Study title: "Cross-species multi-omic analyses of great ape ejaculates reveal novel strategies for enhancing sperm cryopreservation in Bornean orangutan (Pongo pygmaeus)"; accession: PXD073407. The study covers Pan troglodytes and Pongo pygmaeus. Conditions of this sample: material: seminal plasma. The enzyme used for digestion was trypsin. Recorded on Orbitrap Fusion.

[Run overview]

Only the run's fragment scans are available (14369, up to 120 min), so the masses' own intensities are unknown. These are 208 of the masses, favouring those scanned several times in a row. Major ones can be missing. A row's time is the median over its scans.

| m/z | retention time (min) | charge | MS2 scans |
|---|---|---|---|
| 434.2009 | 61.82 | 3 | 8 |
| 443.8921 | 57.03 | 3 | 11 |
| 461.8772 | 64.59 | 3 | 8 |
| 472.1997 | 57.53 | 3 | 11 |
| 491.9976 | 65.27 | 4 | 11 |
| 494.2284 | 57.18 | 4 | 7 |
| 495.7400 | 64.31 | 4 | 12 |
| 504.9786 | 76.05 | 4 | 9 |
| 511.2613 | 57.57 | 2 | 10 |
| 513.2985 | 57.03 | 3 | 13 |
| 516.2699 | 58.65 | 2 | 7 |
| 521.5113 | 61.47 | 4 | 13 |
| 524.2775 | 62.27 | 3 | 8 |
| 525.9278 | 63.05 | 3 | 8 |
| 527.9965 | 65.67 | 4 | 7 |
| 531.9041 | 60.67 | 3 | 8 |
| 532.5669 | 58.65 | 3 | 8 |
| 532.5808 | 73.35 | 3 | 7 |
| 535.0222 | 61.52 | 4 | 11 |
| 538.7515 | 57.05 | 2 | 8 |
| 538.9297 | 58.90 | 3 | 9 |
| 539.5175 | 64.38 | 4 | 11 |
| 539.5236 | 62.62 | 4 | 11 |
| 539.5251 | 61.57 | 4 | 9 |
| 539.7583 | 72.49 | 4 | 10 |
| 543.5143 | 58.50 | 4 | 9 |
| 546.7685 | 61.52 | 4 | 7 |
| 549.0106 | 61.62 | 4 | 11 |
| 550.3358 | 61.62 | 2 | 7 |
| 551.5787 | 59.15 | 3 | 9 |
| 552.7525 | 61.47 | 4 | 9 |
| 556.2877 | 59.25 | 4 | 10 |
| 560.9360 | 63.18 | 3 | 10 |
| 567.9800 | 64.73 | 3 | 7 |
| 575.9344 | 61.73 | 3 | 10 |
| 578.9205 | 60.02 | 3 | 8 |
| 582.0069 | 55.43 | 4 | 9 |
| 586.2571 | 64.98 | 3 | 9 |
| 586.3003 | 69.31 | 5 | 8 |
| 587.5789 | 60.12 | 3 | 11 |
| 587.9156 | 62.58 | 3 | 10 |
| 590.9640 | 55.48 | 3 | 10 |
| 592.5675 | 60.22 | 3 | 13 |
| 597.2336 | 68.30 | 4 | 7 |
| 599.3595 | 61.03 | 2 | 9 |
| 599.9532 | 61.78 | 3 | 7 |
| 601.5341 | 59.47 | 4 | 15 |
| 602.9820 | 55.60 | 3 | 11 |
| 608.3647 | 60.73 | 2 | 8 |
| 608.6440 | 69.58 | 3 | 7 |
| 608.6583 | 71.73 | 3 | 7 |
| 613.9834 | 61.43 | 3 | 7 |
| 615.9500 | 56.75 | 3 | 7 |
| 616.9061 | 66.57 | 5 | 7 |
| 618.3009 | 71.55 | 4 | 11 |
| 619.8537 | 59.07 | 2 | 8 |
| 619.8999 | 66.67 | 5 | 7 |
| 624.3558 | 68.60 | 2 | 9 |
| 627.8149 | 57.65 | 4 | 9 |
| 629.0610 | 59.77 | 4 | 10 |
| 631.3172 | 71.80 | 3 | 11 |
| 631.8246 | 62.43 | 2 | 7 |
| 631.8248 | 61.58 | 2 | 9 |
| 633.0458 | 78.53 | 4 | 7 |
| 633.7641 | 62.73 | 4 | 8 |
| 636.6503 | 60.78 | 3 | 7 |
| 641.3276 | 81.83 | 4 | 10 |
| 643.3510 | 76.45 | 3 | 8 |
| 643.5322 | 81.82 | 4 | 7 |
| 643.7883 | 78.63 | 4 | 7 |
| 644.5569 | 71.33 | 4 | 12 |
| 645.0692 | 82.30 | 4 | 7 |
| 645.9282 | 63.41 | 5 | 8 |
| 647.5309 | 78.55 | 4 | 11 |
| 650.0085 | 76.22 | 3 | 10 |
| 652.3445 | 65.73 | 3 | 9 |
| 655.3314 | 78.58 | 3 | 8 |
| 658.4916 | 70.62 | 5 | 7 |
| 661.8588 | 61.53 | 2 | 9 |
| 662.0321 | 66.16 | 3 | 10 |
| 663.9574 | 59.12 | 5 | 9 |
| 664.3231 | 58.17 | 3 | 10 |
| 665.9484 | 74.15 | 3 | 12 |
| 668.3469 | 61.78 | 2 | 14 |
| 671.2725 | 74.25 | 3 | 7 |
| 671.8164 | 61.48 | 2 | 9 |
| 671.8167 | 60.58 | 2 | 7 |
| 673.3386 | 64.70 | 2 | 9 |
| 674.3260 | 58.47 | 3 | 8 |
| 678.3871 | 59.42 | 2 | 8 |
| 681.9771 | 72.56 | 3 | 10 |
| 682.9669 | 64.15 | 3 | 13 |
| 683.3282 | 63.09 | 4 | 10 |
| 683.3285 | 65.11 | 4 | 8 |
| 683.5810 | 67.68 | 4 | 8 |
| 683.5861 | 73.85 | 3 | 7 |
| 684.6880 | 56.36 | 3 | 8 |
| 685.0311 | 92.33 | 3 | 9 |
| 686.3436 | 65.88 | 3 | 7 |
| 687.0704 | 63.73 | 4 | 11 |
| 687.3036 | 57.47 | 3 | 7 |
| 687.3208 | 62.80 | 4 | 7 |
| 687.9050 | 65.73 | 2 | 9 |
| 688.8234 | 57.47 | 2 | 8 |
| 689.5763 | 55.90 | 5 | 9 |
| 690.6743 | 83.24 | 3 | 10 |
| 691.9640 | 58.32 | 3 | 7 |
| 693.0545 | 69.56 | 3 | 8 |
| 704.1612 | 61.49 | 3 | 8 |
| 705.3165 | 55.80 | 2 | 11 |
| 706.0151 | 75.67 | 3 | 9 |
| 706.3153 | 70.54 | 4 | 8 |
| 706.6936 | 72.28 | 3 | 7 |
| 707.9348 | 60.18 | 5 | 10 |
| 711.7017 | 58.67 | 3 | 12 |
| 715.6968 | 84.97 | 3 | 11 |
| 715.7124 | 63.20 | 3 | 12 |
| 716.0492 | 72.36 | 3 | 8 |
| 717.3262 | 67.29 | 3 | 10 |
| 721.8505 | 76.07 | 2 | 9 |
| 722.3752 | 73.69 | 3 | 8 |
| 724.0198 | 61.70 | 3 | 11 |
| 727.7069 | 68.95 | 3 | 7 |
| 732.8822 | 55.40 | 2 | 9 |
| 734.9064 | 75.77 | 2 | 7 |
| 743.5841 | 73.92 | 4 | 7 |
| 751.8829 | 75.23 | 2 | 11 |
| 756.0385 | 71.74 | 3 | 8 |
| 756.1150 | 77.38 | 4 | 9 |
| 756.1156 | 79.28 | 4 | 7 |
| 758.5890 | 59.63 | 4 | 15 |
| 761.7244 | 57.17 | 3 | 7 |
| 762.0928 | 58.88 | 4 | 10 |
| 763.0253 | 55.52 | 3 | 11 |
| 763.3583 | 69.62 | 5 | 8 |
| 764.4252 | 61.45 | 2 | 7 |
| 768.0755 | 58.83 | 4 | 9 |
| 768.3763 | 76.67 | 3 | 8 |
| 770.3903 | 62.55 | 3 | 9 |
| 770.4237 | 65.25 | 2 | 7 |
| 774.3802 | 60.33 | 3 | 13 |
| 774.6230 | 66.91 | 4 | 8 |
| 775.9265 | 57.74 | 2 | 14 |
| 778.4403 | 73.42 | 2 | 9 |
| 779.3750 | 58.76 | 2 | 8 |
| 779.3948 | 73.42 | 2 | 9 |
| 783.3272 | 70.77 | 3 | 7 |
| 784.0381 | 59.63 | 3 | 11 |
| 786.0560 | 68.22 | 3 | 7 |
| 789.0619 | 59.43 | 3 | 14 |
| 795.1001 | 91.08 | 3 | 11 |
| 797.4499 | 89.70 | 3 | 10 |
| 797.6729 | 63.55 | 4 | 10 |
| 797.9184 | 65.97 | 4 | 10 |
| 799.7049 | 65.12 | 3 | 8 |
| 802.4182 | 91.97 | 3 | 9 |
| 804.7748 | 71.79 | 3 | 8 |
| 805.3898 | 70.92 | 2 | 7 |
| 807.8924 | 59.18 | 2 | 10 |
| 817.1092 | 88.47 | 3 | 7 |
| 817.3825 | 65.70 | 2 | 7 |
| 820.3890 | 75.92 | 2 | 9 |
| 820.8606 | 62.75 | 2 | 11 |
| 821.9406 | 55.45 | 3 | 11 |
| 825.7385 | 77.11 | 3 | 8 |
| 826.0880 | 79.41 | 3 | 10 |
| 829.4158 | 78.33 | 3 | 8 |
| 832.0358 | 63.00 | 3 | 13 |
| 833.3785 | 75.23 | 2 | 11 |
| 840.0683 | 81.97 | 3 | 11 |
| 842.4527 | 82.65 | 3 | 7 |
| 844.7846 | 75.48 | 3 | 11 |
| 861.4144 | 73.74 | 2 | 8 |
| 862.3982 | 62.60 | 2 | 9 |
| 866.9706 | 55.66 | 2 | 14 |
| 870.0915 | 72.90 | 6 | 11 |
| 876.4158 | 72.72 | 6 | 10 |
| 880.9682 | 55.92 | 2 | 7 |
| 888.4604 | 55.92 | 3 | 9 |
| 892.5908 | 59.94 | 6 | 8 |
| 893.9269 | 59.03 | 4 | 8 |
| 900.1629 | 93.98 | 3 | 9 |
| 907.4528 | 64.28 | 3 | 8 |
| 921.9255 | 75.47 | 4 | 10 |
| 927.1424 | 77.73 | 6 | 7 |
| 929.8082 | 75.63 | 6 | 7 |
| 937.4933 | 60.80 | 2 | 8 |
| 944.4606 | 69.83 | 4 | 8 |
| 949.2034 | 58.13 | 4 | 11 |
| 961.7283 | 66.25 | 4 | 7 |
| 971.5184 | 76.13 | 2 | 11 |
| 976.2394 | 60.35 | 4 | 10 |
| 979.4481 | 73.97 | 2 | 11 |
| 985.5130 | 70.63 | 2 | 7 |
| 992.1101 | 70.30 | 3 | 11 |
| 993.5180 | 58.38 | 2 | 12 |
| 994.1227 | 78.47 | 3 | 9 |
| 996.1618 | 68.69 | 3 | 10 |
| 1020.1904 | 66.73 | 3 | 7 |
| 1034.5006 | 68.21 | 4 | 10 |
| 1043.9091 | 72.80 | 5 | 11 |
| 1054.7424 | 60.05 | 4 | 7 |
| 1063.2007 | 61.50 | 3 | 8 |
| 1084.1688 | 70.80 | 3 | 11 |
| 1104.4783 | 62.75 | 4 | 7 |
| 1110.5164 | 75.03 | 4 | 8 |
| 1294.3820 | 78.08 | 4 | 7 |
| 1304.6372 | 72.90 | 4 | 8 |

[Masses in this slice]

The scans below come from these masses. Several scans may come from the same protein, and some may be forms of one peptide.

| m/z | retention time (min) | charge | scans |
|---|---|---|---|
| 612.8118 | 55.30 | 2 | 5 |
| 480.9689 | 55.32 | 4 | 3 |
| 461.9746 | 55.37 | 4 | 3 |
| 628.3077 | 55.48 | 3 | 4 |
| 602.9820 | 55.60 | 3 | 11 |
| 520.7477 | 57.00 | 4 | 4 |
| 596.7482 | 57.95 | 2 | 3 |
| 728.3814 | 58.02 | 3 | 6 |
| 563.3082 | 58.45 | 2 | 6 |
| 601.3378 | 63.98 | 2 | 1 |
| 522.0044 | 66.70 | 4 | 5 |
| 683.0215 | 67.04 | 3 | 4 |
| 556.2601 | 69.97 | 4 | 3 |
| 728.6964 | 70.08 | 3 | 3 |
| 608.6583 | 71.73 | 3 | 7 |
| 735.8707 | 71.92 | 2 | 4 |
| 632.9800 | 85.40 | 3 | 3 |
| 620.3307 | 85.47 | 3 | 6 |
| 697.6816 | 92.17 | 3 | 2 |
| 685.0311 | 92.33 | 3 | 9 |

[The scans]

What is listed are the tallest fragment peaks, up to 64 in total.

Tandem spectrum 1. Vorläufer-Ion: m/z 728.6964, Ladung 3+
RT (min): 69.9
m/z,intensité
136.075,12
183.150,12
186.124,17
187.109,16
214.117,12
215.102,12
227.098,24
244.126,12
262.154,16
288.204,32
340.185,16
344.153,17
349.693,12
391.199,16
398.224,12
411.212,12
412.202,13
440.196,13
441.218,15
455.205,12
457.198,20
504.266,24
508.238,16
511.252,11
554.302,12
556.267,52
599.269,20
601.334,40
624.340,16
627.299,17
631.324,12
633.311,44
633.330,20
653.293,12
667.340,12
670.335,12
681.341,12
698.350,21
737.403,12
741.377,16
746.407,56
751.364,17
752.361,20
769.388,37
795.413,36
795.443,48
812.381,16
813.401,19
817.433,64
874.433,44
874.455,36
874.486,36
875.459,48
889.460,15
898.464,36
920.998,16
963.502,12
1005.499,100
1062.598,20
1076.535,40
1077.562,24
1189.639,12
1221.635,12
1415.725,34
Interpreted peaks: 186.124: internal-NV-CO; 187.109: a2; 214.117: internal-NV; 215.102: b2; 244.126: y4-NH3++; 262.154: y2; 340.185: internal-PEL; 391.199: y3; 457.198: b4; 556.267: b5; 627.299: b6; 633.311: y5; 698.350: b7; 746.407: y6; 751.364: b8-H2O; 752.361: b8-NH3; 769.388: b8; 817.433: y7; 874.455: y8; 1005.499: y9; 1076.535: y10; 1189.639: y11; 1415.725: y13
Leading candidate: DVQNVAAAPELAMGALELESR
Est. probability: 0.99

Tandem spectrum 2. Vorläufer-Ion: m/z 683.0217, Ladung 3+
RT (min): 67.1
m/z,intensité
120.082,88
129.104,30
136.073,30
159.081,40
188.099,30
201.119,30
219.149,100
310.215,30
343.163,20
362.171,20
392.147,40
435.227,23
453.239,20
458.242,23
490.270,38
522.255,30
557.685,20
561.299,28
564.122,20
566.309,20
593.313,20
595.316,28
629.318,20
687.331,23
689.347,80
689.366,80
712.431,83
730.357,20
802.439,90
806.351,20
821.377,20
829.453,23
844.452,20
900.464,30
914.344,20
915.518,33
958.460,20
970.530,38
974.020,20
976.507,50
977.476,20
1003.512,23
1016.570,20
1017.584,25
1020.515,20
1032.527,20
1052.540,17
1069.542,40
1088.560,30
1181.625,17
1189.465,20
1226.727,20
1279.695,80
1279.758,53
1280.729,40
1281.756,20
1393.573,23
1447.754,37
Interpreted peaks: 136.073: imm(Y); 435.227: b4; 490.270: y4; 522.255: b5; 561.299: y5; 689.366: y6; 802.439: y7; 821.377: b8; 915.518: y8; 1016.570: y9; 1226.727: y11
Leading candidate: SALYSPSDPLTLLQADTVR
Est. probability: 0.99

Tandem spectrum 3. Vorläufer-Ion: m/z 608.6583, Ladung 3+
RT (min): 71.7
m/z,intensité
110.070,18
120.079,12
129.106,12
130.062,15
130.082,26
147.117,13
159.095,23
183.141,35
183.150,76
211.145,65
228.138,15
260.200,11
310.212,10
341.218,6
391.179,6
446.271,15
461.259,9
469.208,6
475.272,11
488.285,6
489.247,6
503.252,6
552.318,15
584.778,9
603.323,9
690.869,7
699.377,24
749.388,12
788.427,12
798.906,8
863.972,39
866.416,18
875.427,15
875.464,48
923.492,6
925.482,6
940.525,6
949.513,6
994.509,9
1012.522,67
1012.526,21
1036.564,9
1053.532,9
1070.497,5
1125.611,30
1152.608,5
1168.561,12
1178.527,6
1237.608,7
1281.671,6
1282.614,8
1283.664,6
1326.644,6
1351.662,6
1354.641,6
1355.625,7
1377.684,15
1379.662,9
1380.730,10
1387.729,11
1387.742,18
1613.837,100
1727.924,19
Interpreted peaks: 110.070: imm(H); 120.079: imm(F); 183.150: a2; 211.145: b2; 260.200: y2; 310.212: b3; 341.218: internal-LVQ; 446.271: y3; 475.272: b8++; 489.247: internal-VQNF; 552.318: b5; 699.377: b6; 749.388: y12-NH3++; 788.427: y6; 798.906: y13-NH3++; 863.972: y14++; 875.464: y7; 949.513: b8; 994.509: y8-H2O; 1012.522: y8; 1036.564: b9; 1125.611: y9; 1613.837: y13
Leading candidate: PLVQNFLHSVNEWLK
Est. probability: 0.99

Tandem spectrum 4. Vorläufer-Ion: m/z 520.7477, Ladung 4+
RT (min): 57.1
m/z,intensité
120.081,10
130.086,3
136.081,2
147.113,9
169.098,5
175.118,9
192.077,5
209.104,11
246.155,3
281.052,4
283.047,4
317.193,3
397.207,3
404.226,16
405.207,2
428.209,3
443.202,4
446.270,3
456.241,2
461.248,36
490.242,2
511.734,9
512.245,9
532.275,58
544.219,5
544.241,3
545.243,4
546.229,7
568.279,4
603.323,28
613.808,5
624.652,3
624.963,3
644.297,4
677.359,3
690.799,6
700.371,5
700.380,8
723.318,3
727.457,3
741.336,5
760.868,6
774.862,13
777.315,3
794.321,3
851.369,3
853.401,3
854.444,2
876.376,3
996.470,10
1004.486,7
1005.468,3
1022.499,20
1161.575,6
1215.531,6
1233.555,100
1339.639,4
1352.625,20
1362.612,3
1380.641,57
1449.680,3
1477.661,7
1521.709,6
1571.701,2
Interpreted peaks: 120.081: imm(F); 169.098: internal-PA; 175.118: y1; 209.104: b2; 246.155: y2; 317.193: y3; 404.226: y4; 443.202: b4; 461.248: y5; 532.275: y6; 603.323: y7; 700.371: y8; 723.318: b7-H2O; 741.336: b7; 774.862: b14++; 996.470: y19-NH3++; 1215.531: b11-H2O; 1233.555: b11; 1352.625: a12; 1362.612: b12-H2O; 1380.641: b12; 1449.680: a13; 1477.661: b13
Leading candidate: AHFSPSNIILDFPAAGSAAR with a calcium ion in place of two protons (+37.947 Da) (unlocalised)
Est. probability: 0.90

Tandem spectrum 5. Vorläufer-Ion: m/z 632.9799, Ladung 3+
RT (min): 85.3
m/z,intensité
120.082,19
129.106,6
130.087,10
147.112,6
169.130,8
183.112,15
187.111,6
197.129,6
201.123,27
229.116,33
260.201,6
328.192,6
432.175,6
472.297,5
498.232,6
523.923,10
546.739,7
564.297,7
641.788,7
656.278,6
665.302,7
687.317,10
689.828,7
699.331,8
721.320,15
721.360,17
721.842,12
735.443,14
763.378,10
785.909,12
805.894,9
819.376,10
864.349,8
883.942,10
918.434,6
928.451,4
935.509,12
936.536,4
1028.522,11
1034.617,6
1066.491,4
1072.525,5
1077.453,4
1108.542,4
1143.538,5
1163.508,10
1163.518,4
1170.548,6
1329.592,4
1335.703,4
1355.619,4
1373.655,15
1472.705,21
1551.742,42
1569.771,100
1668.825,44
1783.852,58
Interpreted peaks: 120.082: imm(F); 130.087: y1-NH3; 147.112: y1; 197.129: internal-VP; 201.123: a2; 229.116: b2; 260.201: y2; 328.192: b3; 523.923: y13+++; 687.317: y11++; 735.443: y6; 935.509: y8; 1170.548: y10-NH3; 1355.619: y11-H2O; 1373.655: y11; 1472.705: y12; 1551.742: y13-H2O; 1569.771: y13; 1668.825: y14; 1783.852: y15
Leading candidate: LDVPVWDVEATLNFLK, carrying a calcium ion in place of two protons (+37.947 Da) at an undetermined site
Est. probability: 0.90

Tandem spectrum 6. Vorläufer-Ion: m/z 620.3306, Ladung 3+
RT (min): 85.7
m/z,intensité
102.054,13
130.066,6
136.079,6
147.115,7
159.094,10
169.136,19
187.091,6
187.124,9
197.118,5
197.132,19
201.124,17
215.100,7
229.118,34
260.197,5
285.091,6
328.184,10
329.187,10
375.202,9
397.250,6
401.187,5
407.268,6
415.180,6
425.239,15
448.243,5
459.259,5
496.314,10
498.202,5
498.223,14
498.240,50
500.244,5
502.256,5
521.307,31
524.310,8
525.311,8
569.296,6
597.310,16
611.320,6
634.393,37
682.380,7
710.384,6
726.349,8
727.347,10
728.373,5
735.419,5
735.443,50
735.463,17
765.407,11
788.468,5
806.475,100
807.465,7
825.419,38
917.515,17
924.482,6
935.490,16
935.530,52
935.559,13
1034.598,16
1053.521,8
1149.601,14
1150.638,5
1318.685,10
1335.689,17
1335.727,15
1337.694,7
Against scan 5, the neutral mass is about 37.95 Da lighter. The peaks in common include that scan's b2, b3, y1, y2, y6 and y8. Shifted by that mass: scan 5's y11 to 1335.689.
Interpreted peaks: 102.054: imm(E); 147.115: y1; 159.094: imm(W); 201.124: a2; 229.118: b2; 260.197: y2; 328.184: b3; 375.202: internal-LNF; 407.268: y3; 415.180: internal-DVEA; 425.239: b4; 459.259: y8-H2O++; 496.314: a5; 521.307: y4; 524.310: b5; 634.393: y5; 710.384: b6; 726.349: internal-PVWDVE; 735.443: y6; 788.468: y7-H2O; 806.475: y7; 825.419: b7; 917.515: y8-H2O; 924.482: b8; 935.530: y8; 1034.598: y9; 1053.521: b9; 1149.601: y10; 1318.685: y11-NH3; 1335.689: y11
Leading candidate: LDVPVWDVEATLNFLK
Est. probability: 0.99

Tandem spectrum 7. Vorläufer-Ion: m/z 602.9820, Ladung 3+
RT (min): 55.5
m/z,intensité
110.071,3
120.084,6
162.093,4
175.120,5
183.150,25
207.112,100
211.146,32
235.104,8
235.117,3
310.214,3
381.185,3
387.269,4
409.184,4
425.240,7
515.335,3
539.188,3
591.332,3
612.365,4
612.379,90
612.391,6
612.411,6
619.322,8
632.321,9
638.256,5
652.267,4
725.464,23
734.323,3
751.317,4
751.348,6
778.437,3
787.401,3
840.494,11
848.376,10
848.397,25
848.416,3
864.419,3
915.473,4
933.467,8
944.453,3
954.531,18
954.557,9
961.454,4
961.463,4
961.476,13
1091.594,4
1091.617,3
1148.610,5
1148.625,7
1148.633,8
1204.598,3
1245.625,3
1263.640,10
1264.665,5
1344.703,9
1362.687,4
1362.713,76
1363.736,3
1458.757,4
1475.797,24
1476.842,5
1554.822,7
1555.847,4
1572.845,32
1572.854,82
Interpreted peaks: 110.071: imm(H); 120.084: imm(F); 175.120: y1; 183.150: internal-PL-CO; 207.112: a2; 211.146: internal-PL; 235.104: b2; 310.214: internal-PLV; 387.269: y3; 409.184: internal-VDGH; 425.240: internal-PLVD; 515.335: y4; 612.379: y5; 619.322: internal-PLVDGH; 632.321: y11++; 725.464: y6; 840.494: y7; 954.531: y8; 1091.594: y9; 1148.610: y10; 1245.625: y11-H2O; 1263.640: y11; 1344.703: y12-H2O; 1362.713: y12; 1458.757: y13-NH3; 1475.797: y13; 1554.822: y14-H2O; 1555.847: y14-NH3; 1572.854: y14
Leading candidate: SFPLVDGHNDLPQVLR
Est. probability: 0.99

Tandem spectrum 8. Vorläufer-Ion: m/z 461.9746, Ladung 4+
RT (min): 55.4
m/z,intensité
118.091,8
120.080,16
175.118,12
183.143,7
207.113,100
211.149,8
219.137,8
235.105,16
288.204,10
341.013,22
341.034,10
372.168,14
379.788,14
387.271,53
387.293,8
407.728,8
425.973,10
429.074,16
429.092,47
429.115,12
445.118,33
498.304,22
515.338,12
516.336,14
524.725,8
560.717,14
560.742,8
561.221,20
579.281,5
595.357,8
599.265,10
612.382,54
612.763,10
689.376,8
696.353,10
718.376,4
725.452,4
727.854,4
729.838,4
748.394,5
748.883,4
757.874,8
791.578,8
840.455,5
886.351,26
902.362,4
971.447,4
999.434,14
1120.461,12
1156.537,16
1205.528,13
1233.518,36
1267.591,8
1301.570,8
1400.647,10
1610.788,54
Against scan 7, the neutral mass is about 37.95 Da heavier. The peaks in common include scan 7's b2, y1, y3, y4, y5 and y6. Moved by the same mass: scan 7's y11 to 1301.570, y12 to 1400.647, y14 to 1610.788.
Interpreted peaks: 120.080: imm(F); 175.118: y1; 207.113: a2; 235.105: b2; 288.204: y2; 387.271: y3; 498.304: y4-NH3; 515.338: y4; 560.717: b10++; 595.357: y5-NH3; 612.382: y5; 725.452: y6; 1205.528: a11; 1233.518: b11; 1301.570: y11; 1400.647: y12; 1610.788: y14
Leading candidate: SFPLVDGHNDLPQVLR with a calcium ion in place of two protons (+37.947 Da) (unlocalised)
Est. probability: 0.90

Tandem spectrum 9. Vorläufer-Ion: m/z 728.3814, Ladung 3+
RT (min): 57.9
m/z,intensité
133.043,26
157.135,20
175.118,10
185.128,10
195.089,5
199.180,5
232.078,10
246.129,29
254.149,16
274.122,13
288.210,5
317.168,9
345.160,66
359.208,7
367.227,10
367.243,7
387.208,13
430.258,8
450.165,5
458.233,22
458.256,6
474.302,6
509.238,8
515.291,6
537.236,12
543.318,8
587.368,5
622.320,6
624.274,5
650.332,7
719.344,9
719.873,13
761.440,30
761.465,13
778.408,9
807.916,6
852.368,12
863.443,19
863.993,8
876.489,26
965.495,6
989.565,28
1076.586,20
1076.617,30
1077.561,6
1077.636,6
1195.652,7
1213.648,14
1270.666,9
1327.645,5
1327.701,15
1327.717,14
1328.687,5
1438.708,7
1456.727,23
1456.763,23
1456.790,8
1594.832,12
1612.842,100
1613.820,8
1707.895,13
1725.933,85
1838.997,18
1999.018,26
Interpreted peaks: 133.043: imm(C(cam)); 157.135: a2; 175.118: y1; 185.128: b2; 195.089: internal-GH; 246.129: internal-C(+57.02)L-CO; 274.122: internal-C(+57.02)L; 317.168: a3; 345.160: b3; 387.208: internal-C(+57.02)LI; 474.302: y4; 719.873: y14-H2O++; 761.440: y7; 778.408: y15++; 876.489: y8; 989.565: y9; 1076.586: y10; 1195.652: y11-H2O; 1213.648: y11; 1270.666: y12; 1327.701: y13; 1438.708: y14-H2O; 1456.727: y14; 1594.832: y16-H2O; 1612.842: y16; 1707.895: y17-H2O; 1725.933: y17; 1838.997: y18; 1999.018: y19
Leading candidate: LAC(+57.02)LIGVEGGHSLDSSLSVLR
Est. probability: 0.99

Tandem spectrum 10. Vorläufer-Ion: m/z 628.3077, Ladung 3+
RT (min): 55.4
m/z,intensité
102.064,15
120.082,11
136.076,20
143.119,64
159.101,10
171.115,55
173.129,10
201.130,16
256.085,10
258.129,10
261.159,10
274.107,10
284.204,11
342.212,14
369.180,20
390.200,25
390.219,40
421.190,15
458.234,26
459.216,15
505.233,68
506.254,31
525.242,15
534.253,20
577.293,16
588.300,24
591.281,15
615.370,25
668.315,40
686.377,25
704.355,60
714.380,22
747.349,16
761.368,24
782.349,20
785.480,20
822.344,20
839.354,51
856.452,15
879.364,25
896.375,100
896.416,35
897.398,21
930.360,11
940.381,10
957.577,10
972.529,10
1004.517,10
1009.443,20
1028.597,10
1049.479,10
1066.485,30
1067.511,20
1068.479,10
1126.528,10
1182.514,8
Interpreted peaks: 120.082: imm(F); 136.076: imm(Y); 143.119: a2; 171.115: b2; 261.159: internal-FI; 390.200: y4; 505.233: y5; 525.242: y11-NH3++; 704.355: b7; 782.349: y7; 822.344: y8-NH3; 839.354: y8; 856.452: b9-H2O; 879.364: y9-NH3; 896.375: y9; 1009.443: y10; 1049.479: y11-NH3; 1066.485: y11
Leading candidate: AVIGSEFIGIGGNYDGTGR
Est. probability: 0.90

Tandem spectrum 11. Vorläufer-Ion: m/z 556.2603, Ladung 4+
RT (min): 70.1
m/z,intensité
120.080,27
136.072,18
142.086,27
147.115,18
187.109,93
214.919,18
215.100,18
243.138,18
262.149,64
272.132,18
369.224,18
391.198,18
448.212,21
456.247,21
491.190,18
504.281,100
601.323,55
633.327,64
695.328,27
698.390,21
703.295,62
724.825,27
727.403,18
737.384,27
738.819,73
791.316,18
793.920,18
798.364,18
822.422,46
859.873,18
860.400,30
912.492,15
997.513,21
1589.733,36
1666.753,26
Interpreted peaks: 187.109: a2; 215.100: b2; 262.149: y2; 391.198: y3; 504.281: y4; 633.327: y5; 798.364: y15++; 1589.733: b16; 1666.753: y16
Leading candidate: DVQNVAAAPELAMGALELESR + a calcium ion in place of two protons (+37.947 Da) (site open)
Est. probability: 0.40
Next best: none of these (prob. 0.60)

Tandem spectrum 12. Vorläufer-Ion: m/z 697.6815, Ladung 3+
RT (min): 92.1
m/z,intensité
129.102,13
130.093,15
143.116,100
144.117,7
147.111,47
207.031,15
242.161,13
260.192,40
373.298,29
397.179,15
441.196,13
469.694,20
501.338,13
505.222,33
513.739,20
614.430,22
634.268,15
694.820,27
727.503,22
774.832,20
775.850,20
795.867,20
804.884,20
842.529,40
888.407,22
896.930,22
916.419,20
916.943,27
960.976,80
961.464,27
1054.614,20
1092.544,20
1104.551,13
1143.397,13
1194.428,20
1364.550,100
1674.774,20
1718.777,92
Interpreted peaks: 129.102: y1-H2O; 143.116: a2; 147.111: y1; 260.192: y2; 441.196: internal-PDDI; 501.338: y4; 614.430: y5; 727.503: y6; 842.529: y7; 960.976: y16++; 1054.614: y9; 1364.550: b12; 1718.777: b15
Leading candidate: AVC(+57.02)DNLLNVPDDILQLLK plus a calcium ion in place of two protons (+37.947 Da), site not determined
Est. probability: 0.90

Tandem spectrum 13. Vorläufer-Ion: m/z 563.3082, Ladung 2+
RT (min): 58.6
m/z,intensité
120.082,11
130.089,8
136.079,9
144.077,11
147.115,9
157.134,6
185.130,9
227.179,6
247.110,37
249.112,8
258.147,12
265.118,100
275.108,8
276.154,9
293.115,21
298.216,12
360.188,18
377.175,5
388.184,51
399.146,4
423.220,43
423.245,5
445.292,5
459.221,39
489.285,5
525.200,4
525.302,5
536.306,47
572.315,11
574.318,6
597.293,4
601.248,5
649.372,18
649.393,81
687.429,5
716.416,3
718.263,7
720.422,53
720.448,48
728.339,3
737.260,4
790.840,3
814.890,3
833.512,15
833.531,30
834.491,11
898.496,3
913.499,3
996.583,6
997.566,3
Interpreted peaks: 120.082: imm(F); 136.079: imm(Y); 147.115: y1; 157.134: internal-LA-CO; 185.130: internal-LA; 258.147: y2-H2O; 265.118: a2; 276.154: y2; 293.115: b2; 388.184: b3-H2O; 423.220: y3; 459.221: b4-H2O; 536.306: y4; 572.315: b5-H2O; 649.393: y5; 720.422: y6; 833.512: y7; 996.583: y8
Leading candidate: EYLALIFEK
Est. probability: 0.99

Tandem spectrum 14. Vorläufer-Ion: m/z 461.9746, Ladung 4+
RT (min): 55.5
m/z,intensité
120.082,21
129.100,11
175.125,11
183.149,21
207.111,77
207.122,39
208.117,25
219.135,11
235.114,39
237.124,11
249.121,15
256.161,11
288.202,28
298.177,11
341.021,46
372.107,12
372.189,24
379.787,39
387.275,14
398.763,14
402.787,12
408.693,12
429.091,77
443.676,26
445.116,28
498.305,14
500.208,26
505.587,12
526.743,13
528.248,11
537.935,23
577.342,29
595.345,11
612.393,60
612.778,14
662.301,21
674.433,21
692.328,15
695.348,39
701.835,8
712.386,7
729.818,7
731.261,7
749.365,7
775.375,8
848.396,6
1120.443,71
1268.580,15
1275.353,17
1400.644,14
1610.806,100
Interpreted peaks: 120.082: imm(F); 207.111: a2; 288.202: y2; 298.177: y5-NH3++; 387.275: y3; 498.305: y4-NH3; 595.345: y5-NH3; 612.393: y5; 692.328: y12-NH3++; 729.818: b13++; 1120.443: b10; 1400.644: y12; 1610.806: y14
Leading candidate: SFPLVDGHNDLPQVLR and a calcium ion in place of two protons (+37.947 Da), position not fixed by the fragments
Est. probability: 0.40
Next best: none of these (prob. 0.60)

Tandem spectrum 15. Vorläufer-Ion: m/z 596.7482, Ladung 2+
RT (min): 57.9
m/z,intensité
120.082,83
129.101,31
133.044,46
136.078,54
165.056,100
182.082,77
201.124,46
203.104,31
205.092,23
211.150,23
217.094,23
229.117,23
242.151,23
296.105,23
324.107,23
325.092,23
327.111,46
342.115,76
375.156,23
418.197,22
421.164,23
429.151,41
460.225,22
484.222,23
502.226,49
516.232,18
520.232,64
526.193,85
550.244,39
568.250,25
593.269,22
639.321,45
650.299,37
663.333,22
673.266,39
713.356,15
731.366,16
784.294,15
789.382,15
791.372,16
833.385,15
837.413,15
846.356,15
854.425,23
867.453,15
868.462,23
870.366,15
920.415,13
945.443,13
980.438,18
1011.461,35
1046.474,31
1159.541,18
Interpreted peaks: 120.082: imm(F); 133.044: imm(C(cam)); 136.078: imm(Y); 182.082: y1; 342.115: y2; 429.151: y3; 502.226: b5-H2O; 520.232: b5; 526.193: y4; 673.266: y5; 833.385: b8-H2O
Leading candidate: FGVTDFPSC(+57.02)Y
Est. probability: 0.99

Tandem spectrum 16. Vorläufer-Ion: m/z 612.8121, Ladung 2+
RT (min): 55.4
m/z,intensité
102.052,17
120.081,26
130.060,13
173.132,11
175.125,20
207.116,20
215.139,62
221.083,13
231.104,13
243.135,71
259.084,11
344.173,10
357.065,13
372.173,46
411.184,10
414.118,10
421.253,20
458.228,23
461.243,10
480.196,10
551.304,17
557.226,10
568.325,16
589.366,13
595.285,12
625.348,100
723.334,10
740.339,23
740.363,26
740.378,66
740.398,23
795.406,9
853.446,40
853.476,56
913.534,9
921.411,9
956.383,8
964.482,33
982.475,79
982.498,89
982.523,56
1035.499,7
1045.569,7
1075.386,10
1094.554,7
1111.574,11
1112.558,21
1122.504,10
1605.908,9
Interpreted peaks: 120.081: imm(F); 215.139: a2; 243.135: b2; 372.173: b3; 421.253: y3; 551.304: y4-NH3; 568.325: y4; 625.348: y5; 723.334: y6-NH3; 740.378: y6; 853.446: y7; 964.482: y8-H2O; 982.498: y8
Leading candidate: LEEIDGFFVR
Est. probability: 0.99

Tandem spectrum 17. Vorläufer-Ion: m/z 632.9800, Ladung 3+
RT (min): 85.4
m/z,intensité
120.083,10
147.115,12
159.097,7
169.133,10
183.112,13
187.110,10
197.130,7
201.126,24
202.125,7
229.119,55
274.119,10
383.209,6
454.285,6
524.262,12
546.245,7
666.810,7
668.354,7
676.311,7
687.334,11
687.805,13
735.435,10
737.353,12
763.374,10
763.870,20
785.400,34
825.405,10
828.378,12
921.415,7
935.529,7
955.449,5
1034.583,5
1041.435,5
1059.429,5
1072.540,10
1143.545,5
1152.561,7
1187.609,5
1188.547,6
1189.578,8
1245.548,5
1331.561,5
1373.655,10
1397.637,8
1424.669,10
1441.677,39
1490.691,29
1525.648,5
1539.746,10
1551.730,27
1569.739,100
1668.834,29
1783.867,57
The same precursor as scan 5 and at about the same time. The peaks in common include that scan's b2, y1, y6, y8, y11, y13, y14 and y15.
Interpreted peaks: 120.083: imm(F); 147.115: y1; 169.133: internal-VP-CO; 197.130: internal-VP; 201.126: a2; 229.119: b2; 383.209: internal-PVW; 687.334: y11++; 735.435: y6; 785.400: y13++; 935.529: y8; 1034.583: y9; 1245.548: b11-H2O; 1373.655: y11; 1490.691: b13; 1551.730: y13-H2O; 1569.739: y13; 1668.834: y14; 1783.867: y15
Leading candidate: LDVPVWDVEATLNFLK + a calcium ion in place of two protons (+37.947 Da) (site open)
Est. probability: 0.90

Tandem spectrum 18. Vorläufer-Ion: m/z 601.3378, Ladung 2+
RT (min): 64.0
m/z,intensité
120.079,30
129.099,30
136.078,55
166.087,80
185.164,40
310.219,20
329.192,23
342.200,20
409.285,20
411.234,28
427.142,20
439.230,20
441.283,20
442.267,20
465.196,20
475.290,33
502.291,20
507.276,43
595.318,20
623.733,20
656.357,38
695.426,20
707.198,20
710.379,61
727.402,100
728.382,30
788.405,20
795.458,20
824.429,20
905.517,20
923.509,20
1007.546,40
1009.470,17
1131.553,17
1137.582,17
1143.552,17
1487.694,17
Interpreted peaks: 120.079: imm(F); 166.087: y1; 185.164: a2; 342.200: b3; 475.290: y4; 656.357: b6; 710.379: b7-NH3; 727.402: b7; 905.517: b9-H2O; 923.509: b9
Leading candidate: VLEVSQAPVIF
Est. probability: 0.99

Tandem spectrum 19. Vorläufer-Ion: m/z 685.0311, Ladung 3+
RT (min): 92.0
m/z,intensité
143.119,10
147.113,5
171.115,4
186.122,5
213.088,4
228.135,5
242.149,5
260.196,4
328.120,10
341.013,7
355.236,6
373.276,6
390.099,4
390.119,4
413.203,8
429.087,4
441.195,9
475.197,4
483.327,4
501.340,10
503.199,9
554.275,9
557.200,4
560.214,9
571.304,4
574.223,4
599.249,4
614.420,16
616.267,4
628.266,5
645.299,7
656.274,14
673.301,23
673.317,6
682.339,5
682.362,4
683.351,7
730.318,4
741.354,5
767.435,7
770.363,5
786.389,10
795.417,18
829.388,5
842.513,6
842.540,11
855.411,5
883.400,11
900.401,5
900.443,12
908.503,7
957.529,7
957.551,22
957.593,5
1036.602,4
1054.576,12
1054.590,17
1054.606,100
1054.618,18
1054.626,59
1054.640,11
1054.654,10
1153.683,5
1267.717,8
Against scan 12, this peptide measures about 37.95 Da lighter. Recurring here: that scan's y1, y2, y4, y5, y7 and y9.
Interpreted peaks: 143.119: a2; 147.113: y1; 171.115: b2; 260.196: y2; 355.236: internal-ILQ; 373.276: y3; 441.195: internal-PDDI; 483.327: y4-H2O; 501.340: y4; 560.214: b5; 614.420: y5; 645.299: a6; 656.274: b6-NH3; 673.301: b6; 682.339: internal-PDDILQ; 786.389: b7; 842.540: y7; 883.400: b8-NH3; 957.551: y8; 1036.602: y9-H2O; 1054.618: y9; 1153.683: y10; 1267.717: y11
Leading candidate: AVC(+57.02)DNLLNVPDDILQLLK
Est. probability: 0.99

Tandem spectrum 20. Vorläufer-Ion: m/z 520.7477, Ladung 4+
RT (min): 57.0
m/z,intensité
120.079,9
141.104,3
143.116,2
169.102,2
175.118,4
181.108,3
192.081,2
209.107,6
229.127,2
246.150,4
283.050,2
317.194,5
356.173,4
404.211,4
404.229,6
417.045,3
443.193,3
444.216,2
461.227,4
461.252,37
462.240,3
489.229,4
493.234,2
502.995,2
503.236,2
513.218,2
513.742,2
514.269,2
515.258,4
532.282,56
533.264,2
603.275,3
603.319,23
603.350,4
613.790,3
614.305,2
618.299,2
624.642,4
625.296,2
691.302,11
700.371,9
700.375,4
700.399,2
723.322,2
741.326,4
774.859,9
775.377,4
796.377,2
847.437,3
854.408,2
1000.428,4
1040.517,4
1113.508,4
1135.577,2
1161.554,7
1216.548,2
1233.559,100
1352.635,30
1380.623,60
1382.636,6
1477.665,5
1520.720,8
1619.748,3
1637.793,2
The same precursor as scan 4 and at about the same time. Shared peaks include that scan's b14++, y1, y3, y4, y5, y6, y7 and y8.
Interpreted peaks: 120.079: imm(F); 175.118: y1; 181.108: a2; 209.107: b2; 229.127: y2-NH3; 317.194: y3; 356.173: b3; 404.229: y4; 444.216: y5-NH3; 461.252: y5; 493.234: internal-IILD(+37.95); 502.995: y19++++; 514.269: y6-H2O; 515.258: y6-NH3; 532.282: y6; 603.319: y7; 613.790: y12++; 700.375: y8; 723.322: b7-H2O; 741.326: b7; 774.859: b14++; 847.437: y9; 854.408: b8; 1000.428: y10; 1113.508: y11; 1216.548: b11-NH3; 1233.559: b11; 1352.635: a12; 1380.623: b12; 1477.665: b13; 1619.748: b15; 1637.793: y16
Leading candidate: AHFSPSNIILDFPAAGSAAR with a calcium ion in place of two protons (+37.947 Da); the site is not settled
Est. probability: 0.90

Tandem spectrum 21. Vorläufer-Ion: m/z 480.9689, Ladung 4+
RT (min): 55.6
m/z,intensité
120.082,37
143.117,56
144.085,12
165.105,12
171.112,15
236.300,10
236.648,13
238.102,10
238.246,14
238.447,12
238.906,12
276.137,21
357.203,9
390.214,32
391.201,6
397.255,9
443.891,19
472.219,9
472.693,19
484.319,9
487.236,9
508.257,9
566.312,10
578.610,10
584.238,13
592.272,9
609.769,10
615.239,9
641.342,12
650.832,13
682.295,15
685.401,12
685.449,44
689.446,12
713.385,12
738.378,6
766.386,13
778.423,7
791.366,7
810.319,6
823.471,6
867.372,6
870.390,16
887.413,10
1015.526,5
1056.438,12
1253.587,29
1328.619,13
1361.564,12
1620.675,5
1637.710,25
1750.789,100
Interpreted peaks: -
Leading candidate: unknown

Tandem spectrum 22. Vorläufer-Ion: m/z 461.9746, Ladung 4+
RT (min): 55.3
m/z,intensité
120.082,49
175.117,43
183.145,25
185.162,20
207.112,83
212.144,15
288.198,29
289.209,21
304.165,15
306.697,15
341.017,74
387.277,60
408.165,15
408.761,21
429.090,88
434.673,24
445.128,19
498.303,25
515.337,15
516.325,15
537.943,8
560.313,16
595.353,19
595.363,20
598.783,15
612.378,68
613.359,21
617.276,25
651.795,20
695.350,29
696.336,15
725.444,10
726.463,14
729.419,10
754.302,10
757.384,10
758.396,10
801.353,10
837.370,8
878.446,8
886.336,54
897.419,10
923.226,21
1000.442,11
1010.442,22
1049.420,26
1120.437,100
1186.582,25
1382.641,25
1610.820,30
Same precursor as scan 8 and at about the same time. A modification may sit on another residue here, which would move the fragments between the two sites. The peaks in common include that scan's y1, y2, y3, y4, y5 and y14.
Interpreted peaks: 120.082: imm(F); 175.117: y1; 207.112: a2; 288.198: y2; 304.165: a3; 306.697: y5++; 387.277: y3; 498.303: y4-NH3; 515.337: y4; 595.353: y5-NH3; 612.378: y5; 617.276: b11++; 757.384: y13++; 878.446: y7; 1120.437: b10; 1186.582: y10; 1382.641: y12-H2O; 1610.820: y14
Leading candidate: SFPLVDGHNDLPQVLR with a calcium ion in place of two protons (+37.947 Da); the site is not settled
Est. probability: 0.90

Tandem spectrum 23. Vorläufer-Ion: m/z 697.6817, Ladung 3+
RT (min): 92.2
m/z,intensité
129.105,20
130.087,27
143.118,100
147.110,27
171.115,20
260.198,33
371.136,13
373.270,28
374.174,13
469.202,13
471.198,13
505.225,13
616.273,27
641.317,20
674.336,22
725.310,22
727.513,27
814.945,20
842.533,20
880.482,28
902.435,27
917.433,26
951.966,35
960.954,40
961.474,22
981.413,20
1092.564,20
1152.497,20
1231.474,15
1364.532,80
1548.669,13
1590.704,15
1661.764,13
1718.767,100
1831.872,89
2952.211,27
Interpreted peaks: 130.087: y1-NH3; 143.118: a2; 147.110: y1; 171.115: b2; 260.198: y2; 727.513: y6; 814.945: y14-NH3++; 880.482: y7; 951.966: y16-H2O++; 1092.564: y9; 1364.532: b12; 1590.704: b14; 1718.767: b15; 1831.872: b16
Leading candidate: AVC(+57.02)DNLLNVPDDILQLLK with a calcium ion in place of two protons (+37.947 Da); the site is not settled
Est. probability: 0.40
Next best: none of these (prob. 0.60)

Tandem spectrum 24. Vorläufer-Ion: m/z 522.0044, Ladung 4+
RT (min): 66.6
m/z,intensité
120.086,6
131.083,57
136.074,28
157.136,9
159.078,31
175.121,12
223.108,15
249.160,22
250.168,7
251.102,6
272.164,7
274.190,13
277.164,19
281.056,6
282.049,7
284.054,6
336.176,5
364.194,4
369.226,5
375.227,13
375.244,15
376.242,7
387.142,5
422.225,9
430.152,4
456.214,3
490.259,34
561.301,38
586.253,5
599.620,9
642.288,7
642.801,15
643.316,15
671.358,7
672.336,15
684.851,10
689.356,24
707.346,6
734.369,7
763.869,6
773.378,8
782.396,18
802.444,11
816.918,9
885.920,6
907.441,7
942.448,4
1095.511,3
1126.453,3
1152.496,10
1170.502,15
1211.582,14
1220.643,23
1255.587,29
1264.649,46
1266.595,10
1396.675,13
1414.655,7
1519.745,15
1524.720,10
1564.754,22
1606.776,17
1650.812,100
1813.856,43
Relative to scan 2, the neutral mass is about 37.95 Da heavier. The peaks in common include that scan's y4, y5, y6 and y7.
Interpreted peaks: 131.083: a2; 136.074: imm(Y); 159.078: b2; 175.121: y1; 223.108: internal-YS-CO; 251.102: internal-YS; 272.164: b3; 274.190: y2; 336.176: y6-H2O++; 375.244: y3; 490.259: y4; 561.301: y5; 671.358: y6-H2O; 672.336: y6-NH3; 689.356: y6; 773.378: y14-H2O++; 782.396: y14++; 802.444: y7; 816.918: y15-H2O++; 907.441: y16++; 1152.496: b11-H2O; 1170.502: b11; 1396.675: b13; 1524.720: b14; 1650.812: y15; 1813.856: y16
Leading candidate: SALYSPSDPLTLLQADTVR plus a calcium ion in place of two protons (+37.947 Da), site not determined
Est. probability: 0.90

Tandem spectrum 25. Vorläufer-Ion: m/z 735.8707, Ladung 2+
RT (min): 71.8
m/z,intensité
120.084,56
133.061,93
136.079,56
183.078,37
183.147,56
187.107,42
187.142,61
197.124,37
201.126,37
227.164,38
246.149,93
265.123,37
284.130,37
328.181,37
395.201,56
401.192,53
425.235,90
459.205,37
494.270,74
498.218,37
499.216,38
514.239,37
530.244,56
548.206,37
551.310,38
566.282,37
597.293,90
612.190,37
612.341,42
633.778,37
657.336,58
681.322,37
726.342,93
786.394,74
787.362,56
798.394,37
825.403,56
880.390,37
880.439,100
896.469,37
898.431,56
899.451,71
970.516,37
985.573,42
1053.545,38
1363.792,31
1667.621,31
Against scan 6, the neutral mass is about 388.24 Da lighter. Recurring here: that scan's b3, b4, b7 and b9. Shifted by that mass: scan 6's y4 to 133.061 (y1 here), y5 to 246.149 (y2 here).
Interpreted peaks: 133.061: y1; 201.126: a2; 246.149: y2; 328.181: b3; 425.235: b4; 530.244: y5-NH3; 726.342: internal-PVWDVE; 825.403: b7; 1053.545: b9
Leading candidate: LDVPVWDVEATLN
Est. probability: 0.99

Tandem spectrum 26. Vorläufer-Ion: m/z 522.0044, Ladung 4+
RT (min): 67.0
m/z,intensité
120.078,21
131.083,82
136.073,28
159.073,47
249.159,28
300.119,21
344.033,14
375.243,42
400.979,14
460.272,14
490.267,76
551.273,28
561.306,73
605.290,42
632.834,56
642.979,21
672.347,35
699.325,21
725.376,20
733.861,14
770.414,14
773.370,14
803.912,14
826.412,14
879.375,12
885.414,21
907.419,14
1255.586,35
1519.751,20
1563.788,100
Interpreted peaks: 131.083: a2; 136.073: imm(Y); 159.073: b2; 490.267: y4; 561.306: y5; 733.861: y13++; 773.370: y14-H2O++; 907.419: y16++; 1563.788: y14
Leading candidate: SALYSPSDPLTLLQADTVR with a calcium ion in place of two protons (+37.947 Da) (unlocalised)
Est. probability: 0.40
Next best: none of these (prob. 0.60)

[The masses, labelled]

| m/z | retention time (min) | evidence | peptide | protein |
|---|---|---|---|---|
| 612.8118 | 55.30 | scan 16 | LEEIDGFFVR | QSOX1 |
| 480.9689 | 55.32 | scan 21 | unassigned | - |
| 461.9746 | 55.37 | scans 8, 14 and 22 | SFPLVDGHNDLPQVLR plus a calcium ion in place of two protons (+37.947 Da), site not determined | DPEP3 |
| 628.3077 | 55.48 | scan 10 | AVIGSEFIGIGGNYDGTGR | DPEP3 |
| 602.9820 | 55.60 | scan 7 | SFPLVDGHNDLPQVLR | DPEP3 |
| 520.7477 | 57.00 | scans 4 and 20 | AHFSPSNIILDFPAAGSAAR and a calcium ion in place of two protons (+37.947 Da), position not fixed by the fragments | QSOX1 |
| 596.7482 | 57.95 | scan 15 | FGVTDFPSC(+57.02)Y | QSOX1 |
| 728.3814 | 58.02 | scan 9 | LAC(+57.02)LIGVEGGHSLDSSLSVLR | DPEP3 |
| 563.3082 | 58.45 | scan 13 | EYLALIFEK | QSOX1 |
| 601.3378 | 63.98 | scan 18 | VLEVSQAPVIF | DPEP3 |
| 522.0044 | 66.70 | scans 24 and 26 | SALYSPSDPLTLLQADTVR + a calcium ion in place of two protons (+37.947 Da) (site open) | QSOX1 |
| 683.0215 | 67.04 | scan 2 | SALYSPSDPLTLLQADTVR | QSOX1 |
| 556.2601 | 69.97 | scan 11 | DVQNVAAAPELAMGALELESR and a calcium ion in place of two protons (+37.947 Da), position not fixed by the fragments (only a guess) | QSOX1, if the peptide is right |
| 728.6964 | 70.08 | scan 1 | DVQNVAAAPELAMGALELESR | QSOX1 |
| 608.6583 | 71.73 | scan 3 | PLVQNFLHSVNEWLK | QSOX1 |
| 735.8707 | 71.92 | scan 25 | LDVPVWDVEATLN | QSOX1 |
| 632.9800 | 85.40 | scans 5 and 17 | LDVPVWDVEATLNFLK with a calcium ion in place of two protons (+37.947 Da) (unlocalised) | QSOX1 |
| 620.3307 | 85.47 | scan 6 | LDVPVWDVEATLNFLK | QSOX1 |
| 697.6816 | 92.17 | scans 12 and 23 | AVC(+57.02)DNLLNVPDDILQLLK and a calcium ion in place of two protons (+37.947 Da), position not fixed by the fragments | DPEP3 |
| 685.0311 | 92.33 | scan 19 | AVC(+57.02)DNLLNVPDDILQLLK | DPEP3 |

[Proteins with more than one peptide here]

- Scans 1, 2, 3, 4, 5, 6, 13, 15, 16, 17, 20, 24 and 25: 9 peptides of Sulfhydryl oxidase (QSOX1, H2Q0P8). These scans cover residues 34-52, 174-183, 187-195, 230-239, 346-360, 518-553 and 555-575 of its 748 residues. Scans 11 and 26 may belong here too.
- Scans 7, 8, 9, 10, 12, 18, 19 and 22: 5 peptides of Dipeptidase 3 (DPEP3, G2HFK4). These scans cover residues 115-130, 214-234, 303-313, 320-337 and 372-390 of its 513 residues. Scans 14 and 23 may belong here too.